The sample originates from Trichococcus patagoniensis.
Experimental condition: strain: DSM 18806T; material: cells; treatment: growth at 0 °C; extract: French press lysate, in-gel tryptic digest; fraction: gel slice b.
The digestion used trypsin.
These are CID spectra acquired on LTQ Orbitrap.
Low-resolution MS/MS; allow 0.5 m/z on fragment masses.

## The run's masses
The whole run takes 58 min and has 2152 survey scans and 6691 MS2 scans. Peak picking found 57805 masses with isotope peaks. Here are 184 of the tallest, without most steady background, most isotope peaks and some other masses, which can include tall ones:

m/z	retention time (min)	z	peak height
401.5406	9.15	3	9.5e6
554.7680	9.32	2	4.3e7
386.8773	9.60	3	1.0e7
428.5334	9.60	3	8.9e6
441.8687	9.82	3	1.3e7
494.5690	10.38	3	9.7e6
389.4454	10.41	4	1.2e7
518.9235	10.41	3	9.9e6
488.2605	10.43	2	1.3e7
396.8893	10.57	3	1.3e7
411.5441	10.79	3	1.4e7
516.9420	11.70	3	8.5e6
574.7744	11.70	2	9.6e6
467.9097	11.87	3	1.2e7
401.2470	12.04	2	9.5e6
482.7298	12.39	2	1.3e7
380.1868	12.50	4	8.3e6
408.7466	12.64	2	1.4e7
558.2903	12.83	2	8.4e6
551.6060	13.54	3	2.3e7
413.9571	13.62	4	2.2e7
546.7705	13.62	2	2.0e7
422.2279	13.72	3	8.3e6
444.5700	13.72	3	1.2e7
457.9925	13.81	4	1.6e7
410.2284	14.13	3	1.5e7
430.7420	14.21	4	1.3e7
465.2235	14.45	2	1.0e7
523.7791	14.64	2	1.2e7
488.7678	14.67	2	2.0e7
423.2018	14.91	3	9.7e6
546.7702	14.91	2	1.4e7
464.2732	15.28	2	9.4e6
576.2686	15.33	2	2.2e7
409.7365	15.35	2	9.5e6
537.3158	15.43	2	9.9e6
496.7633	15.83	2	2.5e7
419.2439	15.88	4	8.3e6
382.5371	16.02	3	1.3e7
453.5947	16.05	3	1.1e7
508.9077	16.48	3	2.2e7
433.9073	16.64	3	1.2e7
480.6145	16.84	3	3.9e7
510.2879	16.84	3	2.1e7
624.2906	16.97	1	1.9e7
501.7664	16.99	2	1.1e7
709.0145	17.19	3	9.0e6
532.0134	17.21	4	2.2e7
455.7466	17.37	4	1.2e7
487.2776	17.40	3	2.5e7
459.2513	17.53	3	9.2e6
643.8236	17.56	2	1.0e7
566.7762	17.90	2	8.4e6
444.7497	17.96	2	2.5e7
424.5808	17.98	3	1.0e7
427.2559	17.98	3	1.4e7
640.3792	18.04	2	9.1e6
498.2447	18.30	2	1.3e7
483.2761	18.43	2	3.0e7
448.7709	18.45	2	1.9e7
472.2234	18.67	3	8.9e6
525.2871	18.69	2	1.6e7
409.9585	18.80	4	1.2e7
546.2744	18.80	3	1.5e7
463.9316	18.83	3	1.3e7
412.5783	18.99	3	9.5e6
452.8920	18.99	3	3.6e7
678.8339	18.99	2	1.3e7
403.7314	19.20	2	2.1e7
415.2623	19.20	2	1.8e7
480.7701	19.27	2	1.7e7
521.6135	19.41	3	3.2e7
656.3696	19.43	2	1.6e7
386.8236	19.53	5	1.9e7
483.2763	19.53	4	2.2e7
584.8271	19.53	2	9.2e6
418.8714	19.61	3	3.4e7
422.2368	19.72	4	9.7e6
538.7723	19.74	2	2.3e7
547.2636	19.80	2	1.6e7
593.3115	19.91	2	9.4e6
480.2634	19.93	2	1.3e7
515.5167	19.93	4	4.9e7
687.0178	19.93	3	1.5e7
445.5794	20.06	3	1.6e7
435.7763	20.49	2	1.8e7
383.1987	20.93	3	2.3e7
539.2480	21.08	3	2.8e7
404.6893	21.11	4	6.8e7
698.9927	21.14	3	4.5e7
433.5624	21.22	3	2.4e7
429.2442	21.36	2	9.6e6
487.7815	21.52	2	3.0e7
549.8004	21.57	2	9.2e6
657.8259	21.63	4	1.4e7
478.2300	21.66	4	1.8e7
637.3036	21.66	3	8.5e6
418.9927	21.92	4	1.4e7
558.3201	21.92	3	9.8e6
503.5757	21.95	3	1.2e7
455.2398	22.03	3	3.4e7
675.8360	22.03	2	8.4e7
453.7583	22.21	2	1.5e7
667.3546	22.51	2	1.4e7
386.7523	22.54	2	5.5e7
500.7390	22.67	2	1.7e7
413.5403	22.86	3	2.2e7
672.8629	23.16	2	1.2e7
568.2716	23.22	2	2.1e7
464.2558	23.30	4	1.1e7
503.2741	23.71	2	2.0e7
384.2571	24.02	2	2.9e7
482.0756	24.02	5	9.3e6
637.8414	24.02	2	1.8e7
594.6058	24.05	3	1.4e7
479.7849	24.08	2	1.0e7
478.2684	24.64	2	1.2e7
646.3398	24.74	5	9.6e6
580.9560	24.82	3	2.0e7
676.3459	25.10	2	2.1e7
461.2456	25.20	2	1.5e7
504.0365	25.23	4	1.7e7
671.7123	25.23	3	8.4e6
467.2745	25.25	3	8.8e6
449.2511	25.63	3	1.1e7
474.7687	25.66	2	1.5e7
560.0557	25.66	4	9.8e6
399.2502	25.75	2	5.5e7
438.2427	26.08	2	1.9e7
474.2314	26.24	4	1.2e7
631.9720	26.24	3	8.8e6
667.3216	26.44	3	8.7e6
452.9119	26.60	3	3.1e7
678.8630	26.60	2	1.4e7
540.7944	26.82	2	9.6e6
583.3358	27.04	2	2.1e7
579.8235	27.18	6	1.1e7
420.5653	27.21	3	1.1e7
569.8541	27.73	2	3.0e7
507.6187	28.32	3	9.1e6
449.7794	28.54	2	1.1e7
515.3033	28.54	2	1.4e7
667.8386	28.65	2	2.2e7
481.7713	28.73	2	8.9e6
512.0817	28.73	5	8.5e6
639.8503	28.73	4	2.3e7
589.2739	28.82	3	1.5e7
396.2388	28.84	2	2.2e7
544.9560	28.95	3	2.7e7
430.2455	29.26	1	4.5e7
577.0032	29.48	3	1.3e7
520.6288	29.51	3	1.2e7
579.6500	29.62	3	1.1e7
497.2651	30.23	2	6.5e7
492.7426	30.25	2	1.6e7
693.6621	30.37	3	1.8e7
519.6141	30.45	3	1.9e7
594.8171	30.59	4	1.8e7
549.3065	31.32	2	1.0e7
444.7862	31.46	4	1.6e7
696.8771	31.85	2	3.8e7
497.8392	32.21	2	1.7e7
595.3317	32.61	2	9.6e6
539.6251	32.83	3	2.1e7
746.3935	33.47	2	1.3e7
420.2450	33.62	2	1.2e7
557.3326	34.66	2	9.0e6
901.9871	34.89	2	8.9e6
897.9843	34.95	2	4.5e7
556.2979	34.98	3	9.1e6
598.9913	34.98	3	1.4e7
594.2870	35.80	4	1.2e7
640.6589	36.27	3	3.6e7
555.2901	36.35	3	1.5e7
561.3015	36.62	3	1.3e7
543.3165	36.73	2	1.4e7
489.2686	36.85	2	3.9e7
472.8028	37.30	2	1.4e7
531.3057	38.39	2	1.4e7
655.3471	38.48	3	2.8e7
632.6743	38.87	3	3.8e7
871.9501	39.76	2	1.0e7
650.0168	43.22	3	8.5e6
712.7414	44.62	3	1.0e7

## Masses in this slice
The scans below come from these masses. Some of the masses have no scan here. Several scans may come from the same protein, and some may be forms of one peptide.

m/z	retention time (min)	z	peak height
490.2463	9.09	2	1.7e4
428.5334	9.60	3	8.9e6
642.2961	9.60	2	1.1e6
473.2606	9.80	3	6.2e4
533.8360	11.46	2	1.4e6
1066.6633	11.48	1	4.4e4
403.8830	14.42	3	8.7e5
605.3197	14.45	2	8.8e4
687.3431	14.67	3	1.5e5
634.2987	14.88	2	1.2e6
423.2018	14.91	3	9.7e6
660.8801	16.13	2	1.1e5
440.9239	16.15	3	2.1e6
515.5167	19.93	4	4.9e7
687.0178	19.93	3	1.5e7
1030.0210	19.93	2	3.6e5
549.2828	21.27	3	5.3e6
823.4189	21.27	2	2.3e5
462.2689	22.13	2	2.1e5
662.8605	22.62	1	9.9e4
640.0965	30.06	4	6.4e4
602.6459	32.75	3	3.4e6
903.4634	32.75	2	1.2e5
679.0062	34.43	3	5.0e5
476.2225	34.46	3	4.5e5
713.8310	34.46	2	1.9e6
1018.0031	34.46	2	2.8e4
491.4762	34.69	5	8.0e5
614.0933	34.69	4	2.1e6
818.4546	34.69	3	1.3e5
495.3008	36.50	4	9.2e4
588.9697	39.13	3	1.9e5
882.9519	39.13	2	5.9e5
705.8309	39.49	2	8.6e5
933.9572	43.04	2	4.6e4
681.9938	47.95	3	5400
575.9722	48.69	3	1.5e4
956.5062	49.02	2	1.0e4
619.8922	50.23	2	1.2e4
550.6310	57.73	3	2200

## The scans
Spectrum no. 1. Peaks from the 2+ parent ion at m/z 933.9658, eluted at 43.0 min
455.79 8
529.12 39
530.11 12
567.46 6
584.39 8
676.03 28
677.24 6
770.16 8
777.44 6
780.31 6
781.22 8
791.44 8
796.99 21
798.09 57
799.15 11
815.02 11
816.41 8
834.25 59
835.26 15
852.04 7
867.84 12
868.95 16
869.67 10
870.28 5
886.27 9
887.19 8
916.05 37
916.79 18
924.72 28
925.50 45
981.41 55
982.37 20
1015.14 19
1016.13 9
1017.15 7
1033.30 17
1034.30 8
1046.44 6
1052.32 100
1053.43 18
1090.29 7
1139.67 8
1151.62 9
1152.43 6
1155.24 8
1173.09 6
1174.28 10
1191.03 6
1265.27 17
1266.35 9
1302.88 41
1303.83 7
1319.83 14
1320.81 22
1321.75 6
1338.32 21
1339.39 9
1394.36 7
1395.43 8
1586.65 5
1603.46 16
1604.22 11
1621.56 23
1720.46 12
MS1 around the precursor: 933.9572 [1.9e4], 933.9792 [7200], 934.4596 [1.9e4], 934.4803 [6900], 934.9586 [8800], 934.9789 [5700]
First choice: QGTWENVAFGTFPADVK (confident, 99%)
Protein: Methionine--tRNA ligase (metG, A0A2T5IPC9)
Peak labels:
* 1052.32 = y10
* 834.25 = y8
* 798.09 = b7-NH3
* 981.41 = y9
* 529.12 = y5
* 676.03 = y6
* 924.72 = precursor-H2O(2+)
* 1621.56 = b15
* 1338.32 = b12
* 982.37 = y9 iso1
* 1053.43 = y10 iso1
* 1033.30 = b9
* 1265.27 = y12
* 1603.46 = b15-H2O
* 835.26 = y8 iso1
* 1720.46 = b16
* 530.11 = y5 iso1
* 799.15 = b7-NH3 iso1
* 815.02 = b7
* 869.67 = y16(2+)
* 1174.28 = b11-NH3
* 1266.35 = y12 iso1
* 1151.62 = y11
* 886.27 = b8
* 1339.39 = b12 iso1
* 1395.43 = y13 iso1
* 1394.36 = y13
* 1090.29 = b10
* 777.44 = y7
* 1152.43 = y11 iso1

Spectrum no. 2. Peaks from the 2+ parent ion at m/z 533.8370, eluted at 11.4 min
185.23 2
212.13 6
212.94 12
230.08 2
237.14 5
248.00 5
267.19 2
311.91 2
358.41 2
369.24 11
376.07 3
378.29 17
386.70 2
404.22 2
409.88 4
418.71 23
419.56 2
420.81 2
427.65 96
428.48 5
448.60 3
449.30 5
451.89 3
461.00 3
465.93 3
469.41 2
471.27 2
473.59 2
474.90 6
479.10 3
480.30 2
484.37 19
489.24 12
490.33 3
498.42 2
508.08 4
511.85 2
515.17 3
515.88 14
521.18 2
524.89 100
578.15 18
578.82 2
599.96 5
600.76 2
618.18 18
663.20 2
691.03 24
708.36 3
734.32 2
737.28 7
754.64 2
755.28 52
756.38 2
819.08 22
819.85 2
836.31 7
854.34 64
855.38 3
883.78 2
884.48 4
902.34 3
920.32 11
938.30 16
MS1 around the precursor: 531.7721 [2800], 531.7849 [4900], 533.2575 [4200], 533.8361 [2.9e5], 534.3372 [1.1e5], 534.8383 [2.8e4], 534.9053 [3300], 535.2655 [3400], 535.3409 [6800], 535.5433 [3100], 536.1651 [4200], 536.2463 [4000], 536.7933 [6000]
First choice: VIVHEIKTK (confident, 99%)
Protein: Trigger factor (tig, A0A2T5ILQ5)
Peak labels:
* 524.89 = precursor-H2O(2+)
* 427.65 = y7(2+)
* 854.34 = y7
* 755.28 = y6
* 691.03 = b6
* 418.71 = y7-H2O(2+)
* 819.08 = b7
* 484.37 = y8(2+)
* 618.18 = y5
* 578.15 = b5
* 378.29 = y6(2+)
* 489.24 = y4
* 212.94 = b2
* 920.32 = b8
* 369.24 = y6-H2O(2+)
* 737.28 = y6-H2O
* 836.31 = y7-H2O
* 449.30 = b4
* 248.00 = y2
* 855.38 = y7 iso1
* 376.07 = y3
* 902.34 = b8-H2O
* 490.33 = y4 iso1
* 756.38 = y6 iso1

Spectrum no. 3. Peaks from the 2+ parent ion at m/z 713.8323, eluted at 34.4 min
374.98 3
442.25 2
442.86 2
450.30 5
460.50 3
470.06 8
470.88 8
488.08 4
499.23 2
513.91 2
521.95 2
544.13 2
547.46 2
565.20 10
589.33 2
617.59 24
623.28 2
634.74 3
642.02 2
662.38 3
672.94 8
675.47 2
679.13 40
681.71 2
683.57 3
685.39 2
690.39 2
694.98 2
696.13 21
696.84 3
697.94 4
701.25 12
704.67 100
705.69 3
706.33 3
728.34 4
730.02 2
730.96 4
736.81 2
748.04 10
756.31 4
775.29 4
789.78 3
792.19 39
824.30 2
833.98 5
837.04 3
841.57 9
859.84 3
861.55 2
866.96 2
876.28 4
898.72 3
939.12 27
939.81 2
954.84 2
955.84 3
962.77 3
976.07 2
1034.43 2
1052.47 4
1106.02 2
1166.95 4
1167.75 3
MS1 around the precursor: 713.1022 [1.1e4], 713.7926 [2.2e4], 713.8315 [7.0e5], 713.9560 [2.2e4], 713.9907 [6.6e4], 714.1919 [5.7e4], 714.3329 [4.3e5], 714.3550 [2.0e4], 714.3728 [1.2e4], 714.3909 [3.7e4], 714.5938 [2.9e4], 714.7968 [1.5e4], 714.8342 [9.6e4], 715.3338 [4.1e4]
First choice: QMDLFLNDM(ox)QR (confident, 99%)
Protein: Trigger factor (tig, A0A2T5ILQ5)
Peak labels:
* 704.67 = precursor-H2O(2+)
* 679.13 = y5
* 792.19 = y6
* 939.12 = y7
* 565.20 = y4
* 748.04 = b6
* 470.88 = b4-NH3
* 470.06 = b4-H2O or y7(2+)
* 775.29 = y6-NH3
* 1052.47 = y8
* 488.08 = b4
* 374.98 = b3
* 1034.43 = y8-H2O

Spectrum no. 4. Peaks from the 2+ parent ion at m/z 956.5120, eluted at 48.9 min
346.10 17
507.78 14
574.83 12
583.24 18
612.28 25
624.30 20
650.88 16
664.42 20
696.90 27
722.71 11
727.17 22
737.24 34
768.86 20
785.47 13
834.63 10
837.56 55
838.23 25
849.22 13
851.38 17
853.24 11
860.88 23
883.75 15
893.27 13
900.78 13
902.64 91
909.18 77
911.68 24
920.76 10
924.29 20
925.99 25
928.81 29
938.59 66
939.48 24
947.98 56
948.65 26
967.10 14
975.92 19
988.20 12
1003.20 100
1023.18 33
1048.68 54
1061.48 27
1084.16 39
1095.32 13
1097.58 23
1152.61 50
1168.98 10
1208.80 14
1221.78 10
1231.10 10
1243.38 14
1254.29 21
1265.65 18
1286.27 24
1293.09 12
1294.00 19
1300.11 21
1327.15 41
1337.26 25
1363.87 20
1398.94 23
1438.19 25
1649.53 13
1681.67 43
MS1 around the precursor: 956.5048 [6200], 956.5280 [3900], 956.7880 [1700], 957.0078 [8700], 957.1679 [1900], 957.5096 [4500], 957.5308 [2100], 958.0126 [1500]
First choice: DGVLQVILAPESAANGSTVA (tentative, 60%)
Protein: Methionine--tRNA ligase (metG, A0A2T5IPC9), if the peptide is right
Peak labels:
* 1003.20 = y11
* 909.18 = b9
* 838.23 = b8
* 612.28 = b6

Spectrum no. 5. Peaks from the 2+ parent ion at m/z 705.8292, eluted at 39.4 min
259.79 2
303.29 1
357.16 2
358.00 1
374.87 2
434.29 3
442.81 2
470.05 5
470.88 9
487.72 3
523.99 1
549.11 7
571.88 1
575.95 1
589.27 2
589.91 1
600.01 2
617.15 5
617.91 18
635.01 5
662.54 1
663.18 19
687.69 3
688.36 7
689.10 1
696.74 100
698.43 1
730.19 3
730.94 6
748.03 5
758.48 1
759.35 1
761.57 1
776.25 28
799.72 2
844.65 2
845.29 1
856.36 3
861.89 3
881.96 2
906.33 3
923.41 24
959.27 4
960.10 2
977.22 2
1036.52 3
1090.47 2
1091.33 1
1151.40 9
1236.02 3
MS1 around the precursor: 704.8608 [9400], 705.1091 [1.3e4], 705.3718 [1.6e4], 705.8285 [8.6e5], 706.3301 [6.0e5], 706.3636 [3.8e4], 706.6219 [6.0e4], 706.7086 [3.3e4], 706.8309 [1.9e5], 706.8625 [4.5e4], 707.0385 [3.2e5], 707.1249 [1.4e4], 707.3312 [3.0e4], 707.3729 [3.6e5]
Relative to scan 3, this peptide measures about 16.01 Da lighter. The peaks in common include scan 3's b3. Moved by the same mass: that scan's y4 to 549.11, y5 to 663.18, y6 to 776.25, y7 to 923.41, y8 to 1036.52.
First choice: QMDLFLNDMQR (confident, 99%)
Protein: Trigger factor (tig, A0A2T5ILQ5)
Peak labels:
* 696.74 = precursor-H2O(2+)
* 776.25 = y6
* 923.41 = y7
* 663.18 = y5
* 617.91 = b5-NH3
* 470.88 = b4-NH3
* 1151.40 = y9
* 549.11 = y4
* 617.15 = b5-H2O
* 635.01 = b5
* 470.05 = b4-H2O
* 959.27 = b8-H2O
* 730.19 = b6-H2O
* 434.29 = y3
* 1036.52 = y8
* 906.33 = y7-NH3
* 374.87 = b3
* 1090.47 = b9-H2O
* 960.10 = b8-H2O iso1
* 977.22 = b8

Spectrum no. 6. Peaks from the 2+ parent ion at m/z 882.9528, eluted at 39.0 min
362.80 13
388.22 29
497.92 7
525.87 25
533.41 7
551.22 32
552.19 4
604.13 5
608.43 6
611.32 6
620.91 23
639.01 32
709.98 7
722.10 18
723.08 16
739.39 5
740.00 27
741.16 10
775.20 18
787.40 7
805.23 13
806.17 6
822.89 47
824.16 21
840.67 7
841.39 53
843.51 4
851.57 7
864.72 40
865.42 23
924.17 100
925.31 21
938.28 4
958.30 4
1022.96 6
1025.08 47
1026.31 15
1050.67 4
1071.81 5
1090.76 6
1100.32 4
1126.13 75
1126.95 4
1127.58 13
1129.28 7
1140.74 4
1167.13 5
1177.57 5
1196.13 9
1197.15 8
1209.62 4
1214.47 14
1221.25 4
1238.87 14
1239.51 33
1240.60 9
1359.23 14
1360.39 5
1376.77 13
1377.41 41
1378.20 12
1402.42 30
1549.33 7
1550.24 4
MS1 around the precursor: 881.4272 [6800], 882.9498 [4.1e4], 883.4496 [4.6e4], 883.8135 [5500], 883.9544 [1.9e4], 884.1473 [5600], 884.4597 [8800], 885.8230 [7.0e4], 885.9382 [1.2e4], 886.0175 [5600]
First choice: NTFYITTPIYYPSGK (confident, 99%)
Protein: Methionine--tRNA ligase (metG, A0A2T5IPC9)
Peak labels:
* 924.17 = y8
* 1126.13 = y10
* 841.39 = b7
* 1025.08 = y9
* 1377.41 = b11
* 1239.51 = y11
* 639.01 = b5
* 551.22 = y5
* 1402.42 = y12
* 388.22 = y4
* 740.00 = b6
* 525.87 = b4
* 620.91 = b5-H2O
* 824.16 = b7-NH3
* 925.31 = y8 iso1
* 775.20 = y13(2+)
* 722.10 = b6-H2O
* 1359.23 = b11-H2O
* 1214.47 = b10
* 362.80 = b3
* 741.16 = b6 iso1
* 1240.60 = y11 iso1
* 1196.13 = b10-H2O
* 497.92 = a4
* 1549.33 = y13
* 938.28 = b8
* 1126.95 = y10 iso1
* 1550.24 = y13 iso1
* 1221.25 = y11-H2O
* 552.19 = y5 iso1

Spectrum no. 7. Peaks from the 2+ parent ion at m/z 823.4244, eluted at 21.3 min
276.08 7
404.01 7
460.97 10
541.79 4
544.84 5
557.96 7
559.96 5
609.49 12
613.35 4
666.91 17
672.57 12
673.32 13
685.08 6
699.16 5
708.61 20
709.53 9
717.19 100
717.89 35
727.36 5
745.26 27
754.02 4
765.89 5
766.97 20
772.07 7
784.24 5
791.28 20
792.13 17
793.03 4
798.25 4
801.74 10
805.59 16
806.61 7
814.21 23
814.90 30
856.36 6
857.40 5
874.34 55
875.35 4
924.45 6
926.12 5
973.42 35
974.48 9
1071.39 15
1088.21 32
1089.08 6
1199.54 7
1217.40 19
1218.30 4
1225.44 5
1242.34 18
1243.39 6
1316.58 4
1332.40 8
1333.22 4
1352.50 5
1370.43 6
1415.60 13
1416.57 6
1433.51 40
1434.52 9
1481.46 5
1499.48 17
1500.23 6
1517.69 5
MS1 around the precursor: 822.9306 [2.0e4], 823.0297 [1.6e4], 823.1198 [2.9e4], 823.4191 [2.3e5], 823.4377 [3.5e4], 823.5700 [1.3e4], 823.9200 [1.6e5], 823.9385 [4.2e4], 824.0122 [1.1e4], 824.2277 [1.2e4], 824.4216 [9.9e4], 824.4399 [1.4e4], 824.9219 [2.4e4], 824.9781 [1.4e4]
First choice: IVTDEDVENNLKEK (confident, 99%)
Protein: Trigger factor (tig, A0A2T5ILQ5)
Peak labels:
* 717.19 = y12(2+)
* 874.34 = y7
* 1433.51 = y12
* 973.42 = y8
* 1088.21 = y9
* 745.26 = y6
* 814.21 = precursor-H2O(2+)
* 766.97 = y13(2+)
* 1217.40 = y10
* 1242.34 = b11
* 666.91 = y11(2+)
* 1499.48 = b13
* 1071.39 = y9-NH3
* 673.32 = b6
* 1415.60 = y12-H2O
* 609.49 = y10(2+)
* 974.48 = y8 iso1
* 1434.52 = y12 iso1
* 1332.40 = y11
* 276.08 = y2
* 557.96 = b5
* 404.01 = y3
* 1199.54 = y10-H2O
* 772.07 = b7
* 856.36 = y7-H2O
* 1089.08 = y9 iso1
* 1243.39 = b11 iso1
* 1370.43 = b12
* 544.84 = y9(2+)
* 1352.50 = b12-H2O
* 727.36 = y6-H2O
* 1225.44 = b11-NH3
* 1481.46 = b13-H2O
* 613.35 = y5-H2O
* 1218.30 = y10 iso1
* 875.35 = y7 iso1
* 1333.22 = y11 iso1

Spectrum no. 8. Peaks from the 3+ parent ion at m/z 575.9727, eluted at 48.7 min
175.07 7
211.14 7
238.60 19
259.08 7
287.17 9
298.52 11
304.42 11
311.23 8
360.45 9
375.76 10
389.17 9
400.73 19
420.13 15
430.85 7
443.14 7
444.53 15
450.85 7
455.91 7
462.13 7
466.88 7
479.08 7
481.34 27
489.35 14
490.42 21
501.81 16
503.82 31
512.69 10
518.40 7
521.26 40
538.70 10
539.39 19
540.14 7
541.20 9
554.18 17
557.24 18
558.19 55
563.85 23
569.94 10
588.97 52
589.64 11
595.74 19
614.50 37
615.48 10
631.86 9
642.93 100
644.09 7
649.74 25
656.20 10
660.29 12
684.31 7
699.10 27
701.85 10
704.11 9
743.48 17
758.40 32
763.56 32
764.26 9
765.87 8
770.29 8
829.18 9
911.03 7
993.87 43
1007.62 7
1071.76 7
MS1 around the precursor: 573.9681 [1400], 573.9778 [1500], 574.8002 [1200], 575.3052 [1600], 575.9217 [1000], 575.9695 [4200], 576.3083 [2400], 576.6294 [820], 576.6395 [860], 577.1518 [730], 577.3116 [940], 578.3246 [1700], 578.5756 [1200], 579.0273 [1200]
First choice: QAELGSVMAHLAETLR (confident, 99%)
Protein: Methionine--tRNA ligase (metG, A0A2T5IPC9)
Peak labels:
* 642.93 = y12(2+)
* 521.26 = y9(2+)
* 614.50 = y11(2+)
* 763.56 = y14(2+)
* 503.82 = b10-H2O(2+) or y14-H2O(3+)
* 444.53 = b9(2+)
* 660.29 = b13-H2O(2+)
* 304.42 = y8(3+)
* 389.17 = y3
* 311.23 = b3-H2O
* 466.88 = y13(3+)
* 175.07 = y1
* 684.31 = y6-H2O
* 455.91 = y8(2+)
* 518.40 = y4

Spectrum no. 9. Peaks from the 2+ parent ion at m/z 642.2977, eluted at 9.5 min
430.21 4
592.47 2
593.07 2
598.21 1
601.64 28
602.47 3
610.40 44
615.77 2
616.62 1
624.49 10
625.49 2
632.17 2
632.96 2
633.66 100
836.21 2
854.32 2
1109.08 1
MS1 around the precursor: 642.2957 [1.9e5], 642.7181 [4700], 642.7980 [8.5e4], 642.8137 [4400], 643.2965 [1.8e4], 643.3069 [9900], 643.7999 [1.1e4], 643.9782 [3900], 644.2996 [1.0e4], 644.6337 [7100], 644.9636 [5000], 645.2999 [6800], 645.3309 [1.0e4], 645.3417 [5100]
First choice: QYNM(ox)DADRVR (fairly confident, 90%)
Protein: Trigger factor (tig, A0A2T5ILQ5)
Peak labels:
* 633.66 = precursor-H2O(2+)
* 430.21 = y3
* 854.32 = b7

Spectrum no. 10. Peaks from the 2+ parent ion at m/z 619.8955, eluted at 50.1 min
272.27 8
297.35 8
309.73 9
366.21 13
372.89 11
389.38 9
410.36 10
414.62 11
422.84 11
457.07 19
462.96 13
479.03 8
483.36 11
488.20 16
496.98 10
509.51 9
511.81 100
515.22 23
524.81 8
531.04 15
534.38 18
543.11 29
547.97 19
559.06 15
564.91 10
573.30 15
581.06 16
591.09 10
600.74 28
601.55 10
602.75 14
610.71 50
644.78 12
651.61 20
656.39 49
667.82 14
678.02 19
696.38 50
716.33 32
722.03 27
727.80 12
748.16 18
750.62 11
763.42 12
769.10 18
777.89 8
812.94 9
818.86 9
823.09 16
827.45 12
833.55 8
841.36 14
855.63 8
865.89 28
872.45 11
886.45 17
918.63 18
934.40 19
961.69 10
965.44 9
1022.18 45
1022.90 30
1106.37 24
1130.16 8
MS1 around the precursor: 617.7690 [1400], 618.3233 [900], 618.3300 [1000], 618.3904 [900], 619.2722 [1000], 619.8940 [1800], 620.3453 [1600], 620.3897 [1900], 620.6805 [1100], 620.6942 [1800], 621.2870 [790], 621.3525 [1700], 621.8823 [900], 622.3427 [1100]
First choice: SEGPVLIGILLK (confident, 98%)
Protein: L-threonine dehydratase (ilvA, A0A2T5IKX1)
Peak labels:
* 511.81 = y10(2+)
* 610.71 = precursor-H2O(2+)
* 696.38 = b7
* 656.39 = y6
* 1022.90 = y10
* 483.36 = y9(2+)
* 965.44 = y9

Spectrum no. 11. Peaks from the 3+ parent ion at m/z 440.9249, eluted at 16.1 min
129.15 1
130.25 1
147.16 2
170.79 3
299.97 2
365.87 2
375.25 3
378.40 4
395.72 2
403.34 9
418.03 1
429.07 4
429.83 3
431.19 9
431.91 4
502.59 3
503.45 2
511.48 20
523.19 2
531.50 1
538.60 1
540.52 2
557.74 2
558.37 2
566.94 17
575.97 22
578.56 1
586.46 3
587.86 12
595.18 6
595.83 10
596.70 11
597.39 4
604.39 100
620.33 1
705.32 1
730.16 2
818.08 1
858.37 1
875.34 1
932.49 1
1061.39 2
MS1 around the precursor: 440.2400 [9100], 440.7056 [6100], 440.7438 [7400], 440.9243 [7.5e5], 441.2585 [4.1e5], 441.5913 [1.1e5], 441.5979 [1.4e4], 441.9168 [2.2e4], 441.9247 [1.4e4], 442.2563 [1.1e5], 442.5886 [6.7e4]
First choice: LGEYKNLKVEK (confident, 99%)
Protein: Trigger factor (tig, A0A2T5ILQ5)
Peak labels:
* 604.39 = y10(2+)
* 575.97 = y9(2+)
* 511.48 = y8(2+)
* 566.94 = y9-H2O(2+)
* 587.86 = b10(2+)
* 403.34 = y10(3+)
* 375.25 = y3

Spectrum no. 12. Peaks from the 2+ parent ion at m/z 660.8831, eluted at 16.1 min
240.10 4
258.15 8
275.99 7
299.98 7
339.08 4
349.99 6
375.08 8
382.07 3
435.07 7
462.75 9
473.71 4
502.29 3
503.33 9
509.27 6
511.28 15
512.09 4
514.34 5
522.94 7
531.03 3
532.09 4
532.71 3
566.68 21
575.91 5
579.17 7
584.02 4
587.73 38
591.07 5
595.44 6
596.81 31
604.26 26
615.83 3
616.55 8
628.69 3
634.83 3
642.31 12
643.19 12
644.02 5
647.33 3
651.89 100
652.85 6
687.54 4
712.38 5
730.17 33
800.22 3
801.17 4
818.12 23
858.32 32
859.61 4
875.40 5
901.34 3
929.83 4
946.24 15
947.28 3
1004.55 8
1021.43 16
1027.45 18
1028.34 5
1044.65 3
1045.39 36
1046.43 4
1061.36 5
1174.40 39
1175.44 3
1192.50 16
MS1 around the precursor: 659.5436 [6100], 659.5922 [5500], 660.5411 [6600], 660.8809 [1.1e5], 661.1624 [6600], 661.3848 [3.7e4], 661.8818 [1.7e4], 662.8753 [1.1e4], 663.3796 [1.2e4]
The same neutral mass as scan 11, in a different charge state and at about the same time. Shared peaks include scan 11's b10(2+), y3, y8(2+) and y10(2+).
First choice: LGEYKNLKVEK (confident, 99%)
Protein: Trigger factor (tig, A0A2T5ILQ5)
Peak labels:
* 651.89 = precursor-H2O(2+)
* 1174.40 = b10
* 587.73 = b10(2+)
* 1045.39 = b9
* 730.17 = y6
* 858.32 = y7
* 604.26 = y10(2+)
* 818.12 = b7
* 566.68 = y9-H2O(2+)
* 1027.45 = b9-H2O
* 1021.43 = y8
* 946.24 = b8
* 511.28 = y8(2+)
* 462.75 = b4
* 503.33 = y4
* 375.08 = y3
* 435.07 = a4
* 275.99 = y2
* 299.98 = b3
* 591.07 = b5
* 712.38 = y6-H2O
* 801.17 = b7-NH3
* 1046.43 = b9 iso1
* 1175.44 = b10 iso1
* 947.28 = b8 iso1
* 800.22 = b7-H2O

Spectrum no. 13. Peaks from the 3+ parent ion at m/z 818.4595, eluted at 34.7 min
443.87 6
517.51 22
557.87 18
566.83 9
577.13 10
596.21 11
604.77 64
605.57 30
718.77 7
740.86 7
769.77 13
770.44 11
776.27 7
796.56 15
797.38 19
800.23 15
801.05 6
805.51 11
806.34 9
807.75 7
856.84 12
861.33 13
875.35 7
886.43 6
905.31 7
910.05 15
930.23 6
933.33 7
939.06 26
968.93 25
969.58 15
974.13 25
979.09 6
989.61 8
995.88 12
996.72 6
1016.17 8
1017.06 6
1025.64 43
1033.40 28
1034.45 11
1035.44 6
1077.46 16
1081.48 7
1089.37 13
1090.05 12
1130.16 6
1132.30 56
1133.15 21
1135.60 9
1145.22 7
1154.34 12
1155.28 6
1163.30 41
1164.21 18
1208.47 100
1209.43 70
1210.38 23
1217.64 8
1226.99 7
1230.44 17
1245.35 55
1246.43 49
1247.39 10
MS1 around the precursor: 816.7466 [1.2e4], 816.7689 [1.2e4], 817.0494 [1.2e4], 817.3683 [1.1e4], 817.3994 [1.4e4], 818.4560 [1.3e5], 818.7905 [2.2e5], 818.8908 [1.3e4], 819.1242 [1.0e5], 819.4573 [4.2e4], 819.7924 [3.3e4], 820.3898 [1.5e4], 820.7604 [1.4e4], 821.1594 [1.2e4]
First choice: KGDYLGATVQVIPHITNEIKEK (confident, 99%)
Protein: CTP synthase (pyrG, A0A2T5IF39)
Peak labels:
* 1208.47 = y10
* 1209.43 = y10 iso1
* 604.77 = y10(2+)
* 1132.30 = b11
* 1245.35 = b12
* 1246.43 = b12 iso1
* 1025.64 = b19(2+)
* 1163.30 = y21(2+)
* 1033.40 = b10
* 939.06 = y17(2+)
* 974.13 = y8
* 968.93 = b18(2+)
* 1133.15 = b11 iso1
* 1077.46 = y19(2+)
* 1089.37 = b20(2+)
* 861.33 = y7
* 769.77 = b21(3+) or y21-H2O(3+)
* 995.88 = y18(2+)
* 1034.45 = b10 iso1
* 577.13 = b5
* 566.83 = b11(2+)
* 905.31 = b9

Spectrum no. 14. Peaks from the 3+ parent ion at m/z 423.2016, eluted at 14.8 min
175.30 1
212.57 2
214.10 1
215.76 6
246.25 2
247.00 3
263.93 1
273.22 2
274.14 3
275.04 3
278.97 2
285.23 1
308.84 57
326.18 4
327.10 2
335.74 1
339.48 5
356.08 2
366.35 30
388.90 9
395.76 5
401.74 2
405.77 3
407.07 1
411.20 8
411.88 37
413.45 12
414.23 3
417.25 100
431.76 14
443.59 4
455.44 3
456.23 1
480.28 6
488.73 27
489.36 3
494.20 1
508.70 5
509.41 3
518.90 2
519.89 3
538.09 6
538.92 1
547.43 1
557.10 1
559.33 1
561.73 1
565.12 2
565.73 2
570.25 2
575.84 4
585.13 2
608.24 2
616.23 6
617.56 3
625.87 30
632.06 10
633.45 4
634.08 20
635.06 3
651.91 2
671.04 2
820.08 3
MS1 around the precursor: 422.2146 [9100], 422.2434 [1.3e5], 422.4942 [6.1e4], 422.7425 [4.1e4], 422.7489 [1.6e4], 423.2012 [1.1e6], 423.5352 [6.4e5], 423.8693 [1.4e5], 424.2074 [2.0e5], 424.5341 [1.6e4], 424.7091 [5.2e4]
First choice: QYNMDADRVR (confident, 99%)
Protein: Trigger factor (tig, A0A2T5ILQ5)
Peak labels:
* 417.25 = precursor-H2O(3+)
* 308.84 = y5(2+)
* 366.35 = y6(2+)
* 488.73 = y8(2+) or b8-H2O(2+)
* 431.76 = y7(2+)
* 413.45 = y3-NH3
* 616.23 = y5
* 570.25 = y9(2+)

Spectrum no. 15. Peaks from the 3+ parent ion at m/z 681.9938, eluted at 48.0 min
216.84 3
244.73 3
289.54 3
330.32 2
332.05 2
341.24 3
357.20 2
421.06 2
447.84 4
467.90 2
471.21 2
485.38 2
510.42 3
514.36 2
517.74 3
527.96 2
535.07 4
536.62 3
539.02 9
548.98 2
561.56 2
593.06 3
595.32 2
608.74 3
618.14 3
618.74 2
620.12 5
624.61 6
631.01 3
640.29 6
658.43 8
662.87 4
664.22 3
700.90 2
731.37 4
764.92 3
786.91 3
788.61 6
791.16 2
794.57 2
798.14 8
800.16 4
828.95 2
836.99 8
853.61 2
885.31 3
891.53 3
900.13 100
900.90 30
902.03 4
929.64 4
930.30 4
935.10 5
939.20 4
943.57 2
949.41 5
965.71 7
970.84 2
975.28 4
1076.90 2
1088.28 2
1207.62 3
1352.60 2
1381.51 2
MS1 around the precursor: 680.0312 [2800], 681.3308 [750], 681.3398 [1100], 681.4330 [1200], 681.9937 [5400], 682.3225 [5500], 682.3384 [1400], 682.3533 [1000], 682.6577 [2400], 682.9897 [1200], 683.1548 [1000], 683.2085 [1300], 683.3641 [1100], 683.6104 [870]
First choice: LMGFDVFYLTGSDEHGQK (confident, 99%)
Protein: Methionine--tRNA ligase (metG, A0A2T5IPC9)
Peak labels:
* 900.13 = y16(2+)
* 949.41 = b17(2+)
* 1381.51 = y12

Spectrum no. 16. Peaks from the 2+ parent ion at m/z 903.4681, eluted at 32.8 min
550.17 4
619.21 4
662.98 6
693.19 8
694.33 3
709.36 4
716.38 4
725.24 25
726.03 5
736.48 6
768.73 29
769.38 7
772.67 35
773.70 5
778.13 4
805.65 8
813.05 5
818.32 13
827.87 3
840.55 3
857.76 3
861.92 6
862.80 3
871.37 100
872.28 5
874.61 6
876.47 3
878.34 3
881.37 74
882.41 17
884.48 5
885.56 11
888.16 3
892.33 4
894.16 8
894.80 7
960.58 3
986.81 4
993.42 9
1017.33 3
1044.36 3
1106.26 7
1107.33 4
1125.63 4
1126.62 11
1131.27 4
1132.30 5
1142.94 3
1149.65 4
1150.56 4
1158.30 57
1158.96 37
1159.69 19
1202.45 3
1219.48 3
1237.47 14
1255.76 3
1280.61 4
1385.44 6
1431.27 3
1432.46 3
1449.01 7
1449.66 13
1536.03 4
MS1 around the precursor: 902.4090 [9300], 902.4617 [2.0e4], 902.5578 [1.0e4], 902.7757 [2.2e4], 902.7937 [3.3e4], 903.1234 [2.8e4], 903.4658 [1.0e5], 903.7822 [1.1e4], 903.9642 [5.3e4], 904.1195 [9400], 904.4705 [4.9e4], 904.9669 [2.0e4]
First choice: GLVSPDMLTNDIQM(ox)KK (fairly confident, 95%)
Protein: Trigger factor (tig, A0A2T5ILQ5)
Peak labels:
* 768.73 = y13(2+)
* 725.24 = y12(2+)
* 1237.47 = y10
* 1449.66 = y12
* 818.32 = y14(2+)
* 993.42 = y8
* 894.16 = precursor-H2O(2+)
* 892.33 = y7
* 550.17 = y4
* 619.21 = y10(2+)
* 778.13 = y6
* 1432.46 = y12-NH3
* 1219.48 = y10-H2O

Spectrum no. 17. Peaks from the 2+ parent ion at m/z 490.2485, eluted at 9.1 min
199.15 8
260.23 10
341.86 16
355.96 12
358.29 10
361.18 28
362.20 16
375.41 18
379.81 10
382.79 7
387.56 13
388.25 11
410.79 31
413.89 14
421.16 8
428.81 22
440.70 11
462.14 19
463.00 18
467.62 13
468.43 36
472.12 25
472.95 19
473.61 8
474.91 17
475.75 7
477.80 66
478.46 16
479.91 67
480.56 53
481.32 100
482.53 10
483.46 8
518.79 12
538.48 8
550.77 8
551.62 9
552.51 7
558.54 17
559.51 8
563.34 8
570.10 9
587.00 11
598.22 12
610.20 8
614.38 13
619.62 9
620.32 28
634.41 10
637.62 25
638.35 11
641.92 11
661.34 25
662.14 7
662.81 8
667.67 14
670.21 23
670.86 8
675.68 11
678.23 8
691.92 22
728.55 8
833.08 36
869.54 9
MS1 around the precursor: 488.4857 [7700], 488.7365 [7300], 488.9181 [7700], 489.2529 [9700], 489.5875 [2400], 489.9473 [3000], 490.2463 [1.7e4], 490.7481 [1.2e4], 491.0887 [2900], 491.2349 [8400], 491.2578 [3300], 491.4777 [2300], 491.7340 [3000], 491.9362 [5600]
First choice: (pyro)-QTESAPVHK (fairly confident, 95%)
Protein: ATP-dependent zinc metalloprotease FtsH (ftsH, A0A2T5IJV2)
Peak labels:
* 481.32 = precursor-H2O(2+)
* 479.91 = y4
* 833.08 = b8
* 410.79 = b4-H2O
* 428.81 = b4
* 341.86 = b3
* 678.23 = b7-H2O
* 382.79 = y3

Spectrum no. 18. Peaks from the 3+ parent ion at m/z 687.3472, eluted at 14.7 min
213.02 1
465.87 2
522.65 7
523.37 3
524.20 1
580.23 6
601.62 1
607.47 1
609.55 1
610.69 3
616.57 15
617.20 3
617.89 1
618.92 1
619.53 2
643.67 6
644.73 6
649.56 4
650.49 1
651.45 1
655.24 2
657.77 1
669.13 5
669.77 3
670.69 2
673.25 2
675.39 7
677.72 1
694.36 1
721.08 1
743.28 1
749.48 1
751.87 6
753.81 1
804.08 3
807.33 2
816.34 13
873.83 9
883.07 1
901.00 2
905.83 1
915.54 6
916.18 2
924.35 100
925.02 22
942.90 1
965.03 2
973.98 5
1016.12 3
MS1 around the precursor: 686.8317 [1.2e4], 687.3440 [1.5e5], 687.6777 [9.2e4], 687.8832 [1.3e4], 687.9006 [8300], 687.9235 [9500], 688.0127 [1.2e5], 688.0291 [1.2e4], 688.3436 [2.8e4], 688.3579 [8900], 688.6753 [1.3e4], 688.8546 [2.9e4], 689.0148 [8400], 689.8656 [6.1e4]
First choice: IVTDEDVEN(deam)NLKEKQER (tentative, 50%) or IVTDEDVENN(deam)LKEKQER (doubtful, 35%) or IVTDEDVENNLKEKQ(deam)ER (doubtful, 10%)
Same sequence; the site is what is uncertain.
Protein: Trigger factor (tig, A0A2T5ILQ5)
Peak labels under the best match:
* 924.35 = y15(2+)
* 616.57 = y15(3+)
* 816.34 = y13(2+)
* 873.83 = y14(2+)
* 522.65 = y8(2+)
* 751.87 = y12(2+)
* 580.23 = y9(2+)
* 973.98 = y16(2+)
* 649.56 = y16(3+)
* 1016.12 = b9
* 901.00 = b8
* 673.25 = b6

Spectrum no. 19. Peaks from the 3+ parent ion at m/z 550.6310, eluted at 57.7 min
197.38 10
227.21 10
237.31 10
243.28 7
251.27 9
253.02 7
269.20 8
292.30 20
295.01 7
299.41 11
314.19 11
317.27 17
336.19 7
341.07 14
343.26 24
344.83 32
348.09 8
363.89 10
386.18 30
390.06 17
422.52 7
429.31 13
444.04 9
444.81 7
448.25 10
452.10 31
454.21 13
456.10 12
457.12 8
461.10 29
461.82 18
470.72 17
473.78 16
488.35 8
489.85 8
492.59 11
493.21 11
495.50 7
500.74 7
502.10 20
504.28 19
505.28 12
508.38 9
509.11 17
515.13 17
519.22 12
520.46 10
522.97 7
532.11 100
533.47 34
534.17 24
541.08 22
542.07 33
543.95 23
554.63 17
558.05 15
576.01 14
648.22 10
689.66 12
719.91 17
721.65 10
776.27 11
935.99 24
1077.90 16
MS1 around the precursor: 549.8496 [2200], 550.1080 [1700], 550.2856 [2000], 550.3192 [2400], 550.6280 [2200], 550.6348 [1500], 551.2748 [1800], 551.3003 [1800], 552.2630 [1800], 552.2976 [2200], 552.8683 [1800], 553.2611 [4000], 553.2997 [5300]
First choice: no reliable match

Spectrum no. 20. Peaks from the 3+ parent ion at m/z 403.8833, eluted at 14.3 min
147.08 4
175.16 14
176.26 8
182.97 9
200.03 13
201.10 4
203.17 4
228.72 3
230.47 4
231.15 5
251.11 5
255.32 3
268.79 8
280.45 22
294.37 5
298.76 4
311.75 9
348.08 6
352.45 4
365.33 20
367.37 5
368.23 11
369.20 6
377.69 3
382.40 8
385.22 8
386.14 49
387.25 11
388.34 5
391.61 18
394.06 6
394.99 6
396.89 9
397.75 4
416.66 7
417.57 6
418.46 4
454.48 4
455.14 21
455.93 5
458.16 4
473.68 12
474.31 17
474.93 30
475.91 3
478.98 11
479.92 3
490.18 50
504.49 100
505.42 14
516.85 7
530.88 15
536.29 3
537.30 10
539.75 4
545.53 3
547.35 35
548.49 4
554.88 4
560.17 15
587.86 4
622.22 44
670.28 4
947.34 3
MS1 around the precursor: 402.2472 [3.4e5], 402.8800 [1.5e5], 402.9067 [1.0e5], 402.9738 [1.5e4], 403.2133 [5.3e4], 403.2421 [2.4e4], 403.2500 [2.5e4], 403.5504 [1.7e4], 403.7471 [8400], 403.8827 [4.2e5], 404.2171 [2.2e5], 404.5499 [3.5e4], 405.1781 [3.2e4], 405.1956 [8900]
First choice: TEM(ox)PLPQHIK (confident, 99%)
Protein: CTP synthase (pyrG, A0A2T5IF39)
Peak labels:
* 490.18 = y8(2+)
* 622.22 = y5
* 474.93 = b4
* 368.23 = y6(2+)
* 311.75 = y5(2+)
* 396.89 = y3
* 416.66 = y7(2+)
* 554.88 = y9(2+)
* 147.08 = y1
* 475.91 = b4 iso1

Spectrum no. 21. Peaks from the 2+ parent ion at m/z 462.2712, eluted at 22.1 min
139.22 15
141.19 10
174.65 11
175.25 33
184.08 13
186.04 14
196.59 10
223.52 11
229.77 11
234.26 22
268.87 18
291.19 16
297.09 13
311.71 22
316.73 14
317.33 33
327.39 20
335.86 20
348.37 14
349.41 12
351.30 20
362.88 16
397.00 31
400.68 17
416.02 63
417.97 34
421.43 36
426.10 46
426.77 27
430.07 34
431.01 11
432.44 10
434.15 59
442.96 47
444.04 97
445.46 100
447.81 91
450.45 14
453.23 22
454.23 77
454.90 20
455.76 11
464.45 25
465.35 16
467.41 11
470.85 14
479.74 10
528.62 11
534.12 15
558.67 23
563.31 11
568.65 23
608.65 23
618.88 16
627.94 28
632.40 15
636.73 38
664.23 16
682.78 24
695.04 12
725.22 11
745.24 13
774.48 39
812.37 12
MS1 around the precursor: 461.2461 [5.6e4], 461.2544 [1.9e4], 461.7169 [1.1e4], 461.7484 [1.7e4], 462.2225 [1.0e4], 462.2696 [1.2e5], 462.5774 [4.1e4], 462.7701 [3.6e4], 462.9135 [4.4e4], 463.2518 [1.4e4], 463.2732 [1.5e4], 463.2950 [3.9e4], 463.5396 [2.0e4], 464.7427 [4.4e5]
First choice: not identified

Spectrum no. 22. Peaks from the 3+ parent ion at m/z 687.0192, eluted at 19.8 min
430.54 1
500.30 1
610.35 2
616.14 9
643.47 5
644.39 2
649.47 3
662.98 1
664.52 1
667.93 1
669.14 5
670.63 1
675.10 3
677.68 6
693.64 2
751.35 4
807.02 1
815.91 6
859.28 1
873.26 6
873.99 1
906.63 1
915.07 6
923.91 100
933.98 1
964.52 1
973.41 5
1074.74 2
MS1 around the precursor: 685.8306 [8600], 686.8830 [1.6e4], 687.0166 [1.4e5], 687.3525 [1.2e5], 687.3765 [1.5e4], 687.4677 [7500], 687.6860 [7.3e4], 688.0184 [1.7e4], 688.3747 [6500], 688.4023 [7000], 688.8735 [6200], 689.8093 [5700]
Against scan 7, this peptide measures about 413.20 Da heavier. Moved by the same mass, divided by the ion's charge: scan 7's y9(2+) to 751.35 (y12(2+) here), y10(2+) to 815.91 (y13(2+) here), y12(2+) to 923.91 (y15(2+) here), y13(2+) to 973.41 (y16(2+) here).
First choice: IVTDEDVENNLKEKQER (fairly confident, 90%)
Protein: Trigger factor (tig, A0A2T5ILQ5)
Peak labels:
* 923.91 = y15(2+)
* 616.14 = y15(3+)
* 915.07 = y15-H2O(2+)
* 815.91 = y13(2+)
* 973.41 = y16(2+)
* 751.35 = y12(2+)
* 649.47 = y16(3+)

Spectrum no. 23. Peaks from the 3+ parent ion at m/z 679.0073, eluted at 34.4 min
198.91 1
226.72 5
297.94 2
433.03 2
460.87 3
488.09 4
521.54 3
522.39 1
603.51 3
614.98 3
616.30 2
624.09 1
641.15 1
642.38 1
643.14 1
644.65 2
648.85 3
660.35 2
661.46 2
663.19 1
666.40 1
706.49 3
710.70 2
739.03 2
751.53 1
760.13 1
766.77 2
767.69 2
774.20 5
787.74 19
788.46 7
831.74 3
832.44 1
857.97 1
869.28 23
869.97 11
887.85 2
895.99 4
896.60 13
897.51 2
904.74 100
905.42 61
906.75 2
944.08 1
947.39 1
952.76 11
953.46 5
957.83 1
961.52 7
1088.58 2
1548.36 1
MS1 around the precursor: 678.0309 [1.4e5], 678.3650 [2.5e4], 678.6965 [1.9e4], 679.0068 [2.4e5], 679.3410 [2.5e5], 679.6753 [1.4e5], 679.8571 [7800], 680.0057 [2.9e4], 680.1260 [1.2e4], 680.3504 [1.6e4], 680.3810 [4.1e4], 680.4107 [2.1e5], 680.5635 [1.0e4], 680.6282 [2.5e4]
First choice: LLAYYDAHPDFIQPESR (confident, 99%)
Protein: Methionine--tRNA ligase (metG, A0A2T5IPC9)
Peak labels:
* 904.74 = y15(2+)
* 869.28 = y14(2+)
* 787.74 = y13(2+)
* 896.60 = y15-NH3(2+)
* 952.76 = y16-NH3(2+) or y16-H2O(2+)
* 961.52 = y16(2+)
* 774.20 = b13(2+)
* 488.09 = y4
* 648.85 = y11(2+)
* 603.51 = y15(3+)
* 706.49 = y12(2+)
* 460.87 = b4
* 297.94 = b3
* 616.30 = y5
* 644.65 = b11-H2O(2+)
* 1088.58 = y9

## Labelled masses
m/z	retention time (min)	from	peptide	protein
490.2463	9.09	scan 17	(pyro)-QTESAPVHK	ftsH
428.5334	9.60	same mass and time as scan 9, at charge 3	QYNM(ox)DADRVR	tig
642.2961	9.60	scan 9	QYNM(ox)DADRVR	tig
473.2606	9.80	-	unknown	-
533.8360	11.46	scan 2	VIVHEIKTK	tig
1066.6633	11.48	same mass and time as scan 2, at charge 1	VIVHEIKTK	tig
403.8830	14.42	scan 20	TEM(ox)PLPQHIK	pyrG
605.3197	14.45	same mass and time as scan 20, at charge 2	TEM(ox)PLPQHIK	pyrG
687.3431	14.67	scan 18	IVTDEDVEN(deam)NLKEKQER (site uncertain)	tig
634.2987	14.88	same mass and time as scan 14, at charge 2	QYNMDADRVR	tig
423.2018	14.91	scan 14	QYNMDADRVR	tig
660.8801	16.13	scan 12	LGEYKNLKVEK	tig
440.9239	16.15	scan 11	LGEYKNLKVEK	tig
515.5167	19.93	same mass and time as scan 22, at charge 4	IVTDEDVENNLKEKQER	tig
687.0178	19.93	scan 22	IVTDEDVENNLKEKQER	tig
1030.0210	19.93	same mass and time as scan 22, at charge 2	IVTDEDVENNLKEKQER	tig
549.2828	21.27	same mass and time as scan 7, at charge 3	IVTDEDVENNLKEK	tig
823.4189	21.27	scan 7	IVTDEDVENNLKEK	tig
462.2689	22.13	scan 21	unknown	-
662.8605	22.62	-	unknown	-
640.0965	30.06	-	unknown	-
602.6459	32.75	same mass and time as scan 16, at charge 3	GLVSPDMLTNDIQM(ox)KK	tig
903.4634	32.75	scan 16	GLVSPDMLTNDIQM(ox)KK	tig
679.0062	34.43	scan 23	LLAYYDAHPDFIQPESR	metG
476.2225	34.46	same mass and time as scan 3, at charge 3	QMDLFLNDM(ox)QR	tig
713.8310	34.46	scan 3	QMDLFLNDM(ox)QR	tig
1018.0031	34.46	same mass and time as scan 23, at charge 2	LLAYYDAHPDFIQPESR	metG
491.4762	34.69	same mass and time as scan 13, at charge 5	KGDYLGATVQVIPHITNEIKEK	pyrG
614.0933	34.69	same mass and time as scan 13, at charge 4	KGDYLGATVQVIPHITNEIKEK	pyrG
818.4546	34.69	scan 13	KGDYLGATVQVIPHITNEIKEK	pyrG
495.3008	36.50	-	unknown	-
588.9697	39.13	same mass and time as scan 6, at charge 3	NTFYITTPIYYPSGK	metG
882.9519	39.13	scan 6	NTFYITTPIYYPSGK	metG
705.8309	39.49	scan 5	QMDLFLNDMQR	tig
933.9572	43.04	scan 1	QGTWENVAFGTFPADVK	metG
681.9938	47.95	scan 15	LMGFDVFYLTGSDEHGQK	metG
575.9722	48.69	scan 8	QAELGSVMAHLAETLR	metG
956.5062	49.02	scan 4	DGVLQVILAPESAANGSTVA (uncertain)	metG, if the peptide is right
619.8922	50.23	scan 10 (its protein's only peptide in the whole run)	SEGPVLIGILLK	ilvA (rests on one peptide)
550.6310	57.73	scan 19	unknown	-

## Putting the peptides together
- Scans 1, 6, 8, 15 and 23: 5 peptides of Methionine--tRNA ligase (metG, A0A2T5IPC9). These scans cover residues 6-20, 41-58, 183-199, 452-467 and 495-511 of its 672 residues. Scan 4 may belong here too.
- Scans 2, 3, 5, 7, 9, 11, 12, 14, 16, 18 and 22: 7 peptides of Trigger factor (tig, A0A2T5ILQ5). These scans cover residues 118-128, 132-148, 236-244, 316-326 and 389-414 of its 426 residues.
- Scans 13 and 20: 2 peptides of CTP synthase (pyrG, A0A2T5IF39). These scans cover residues 104-125 and 213-222 of its 535 residues.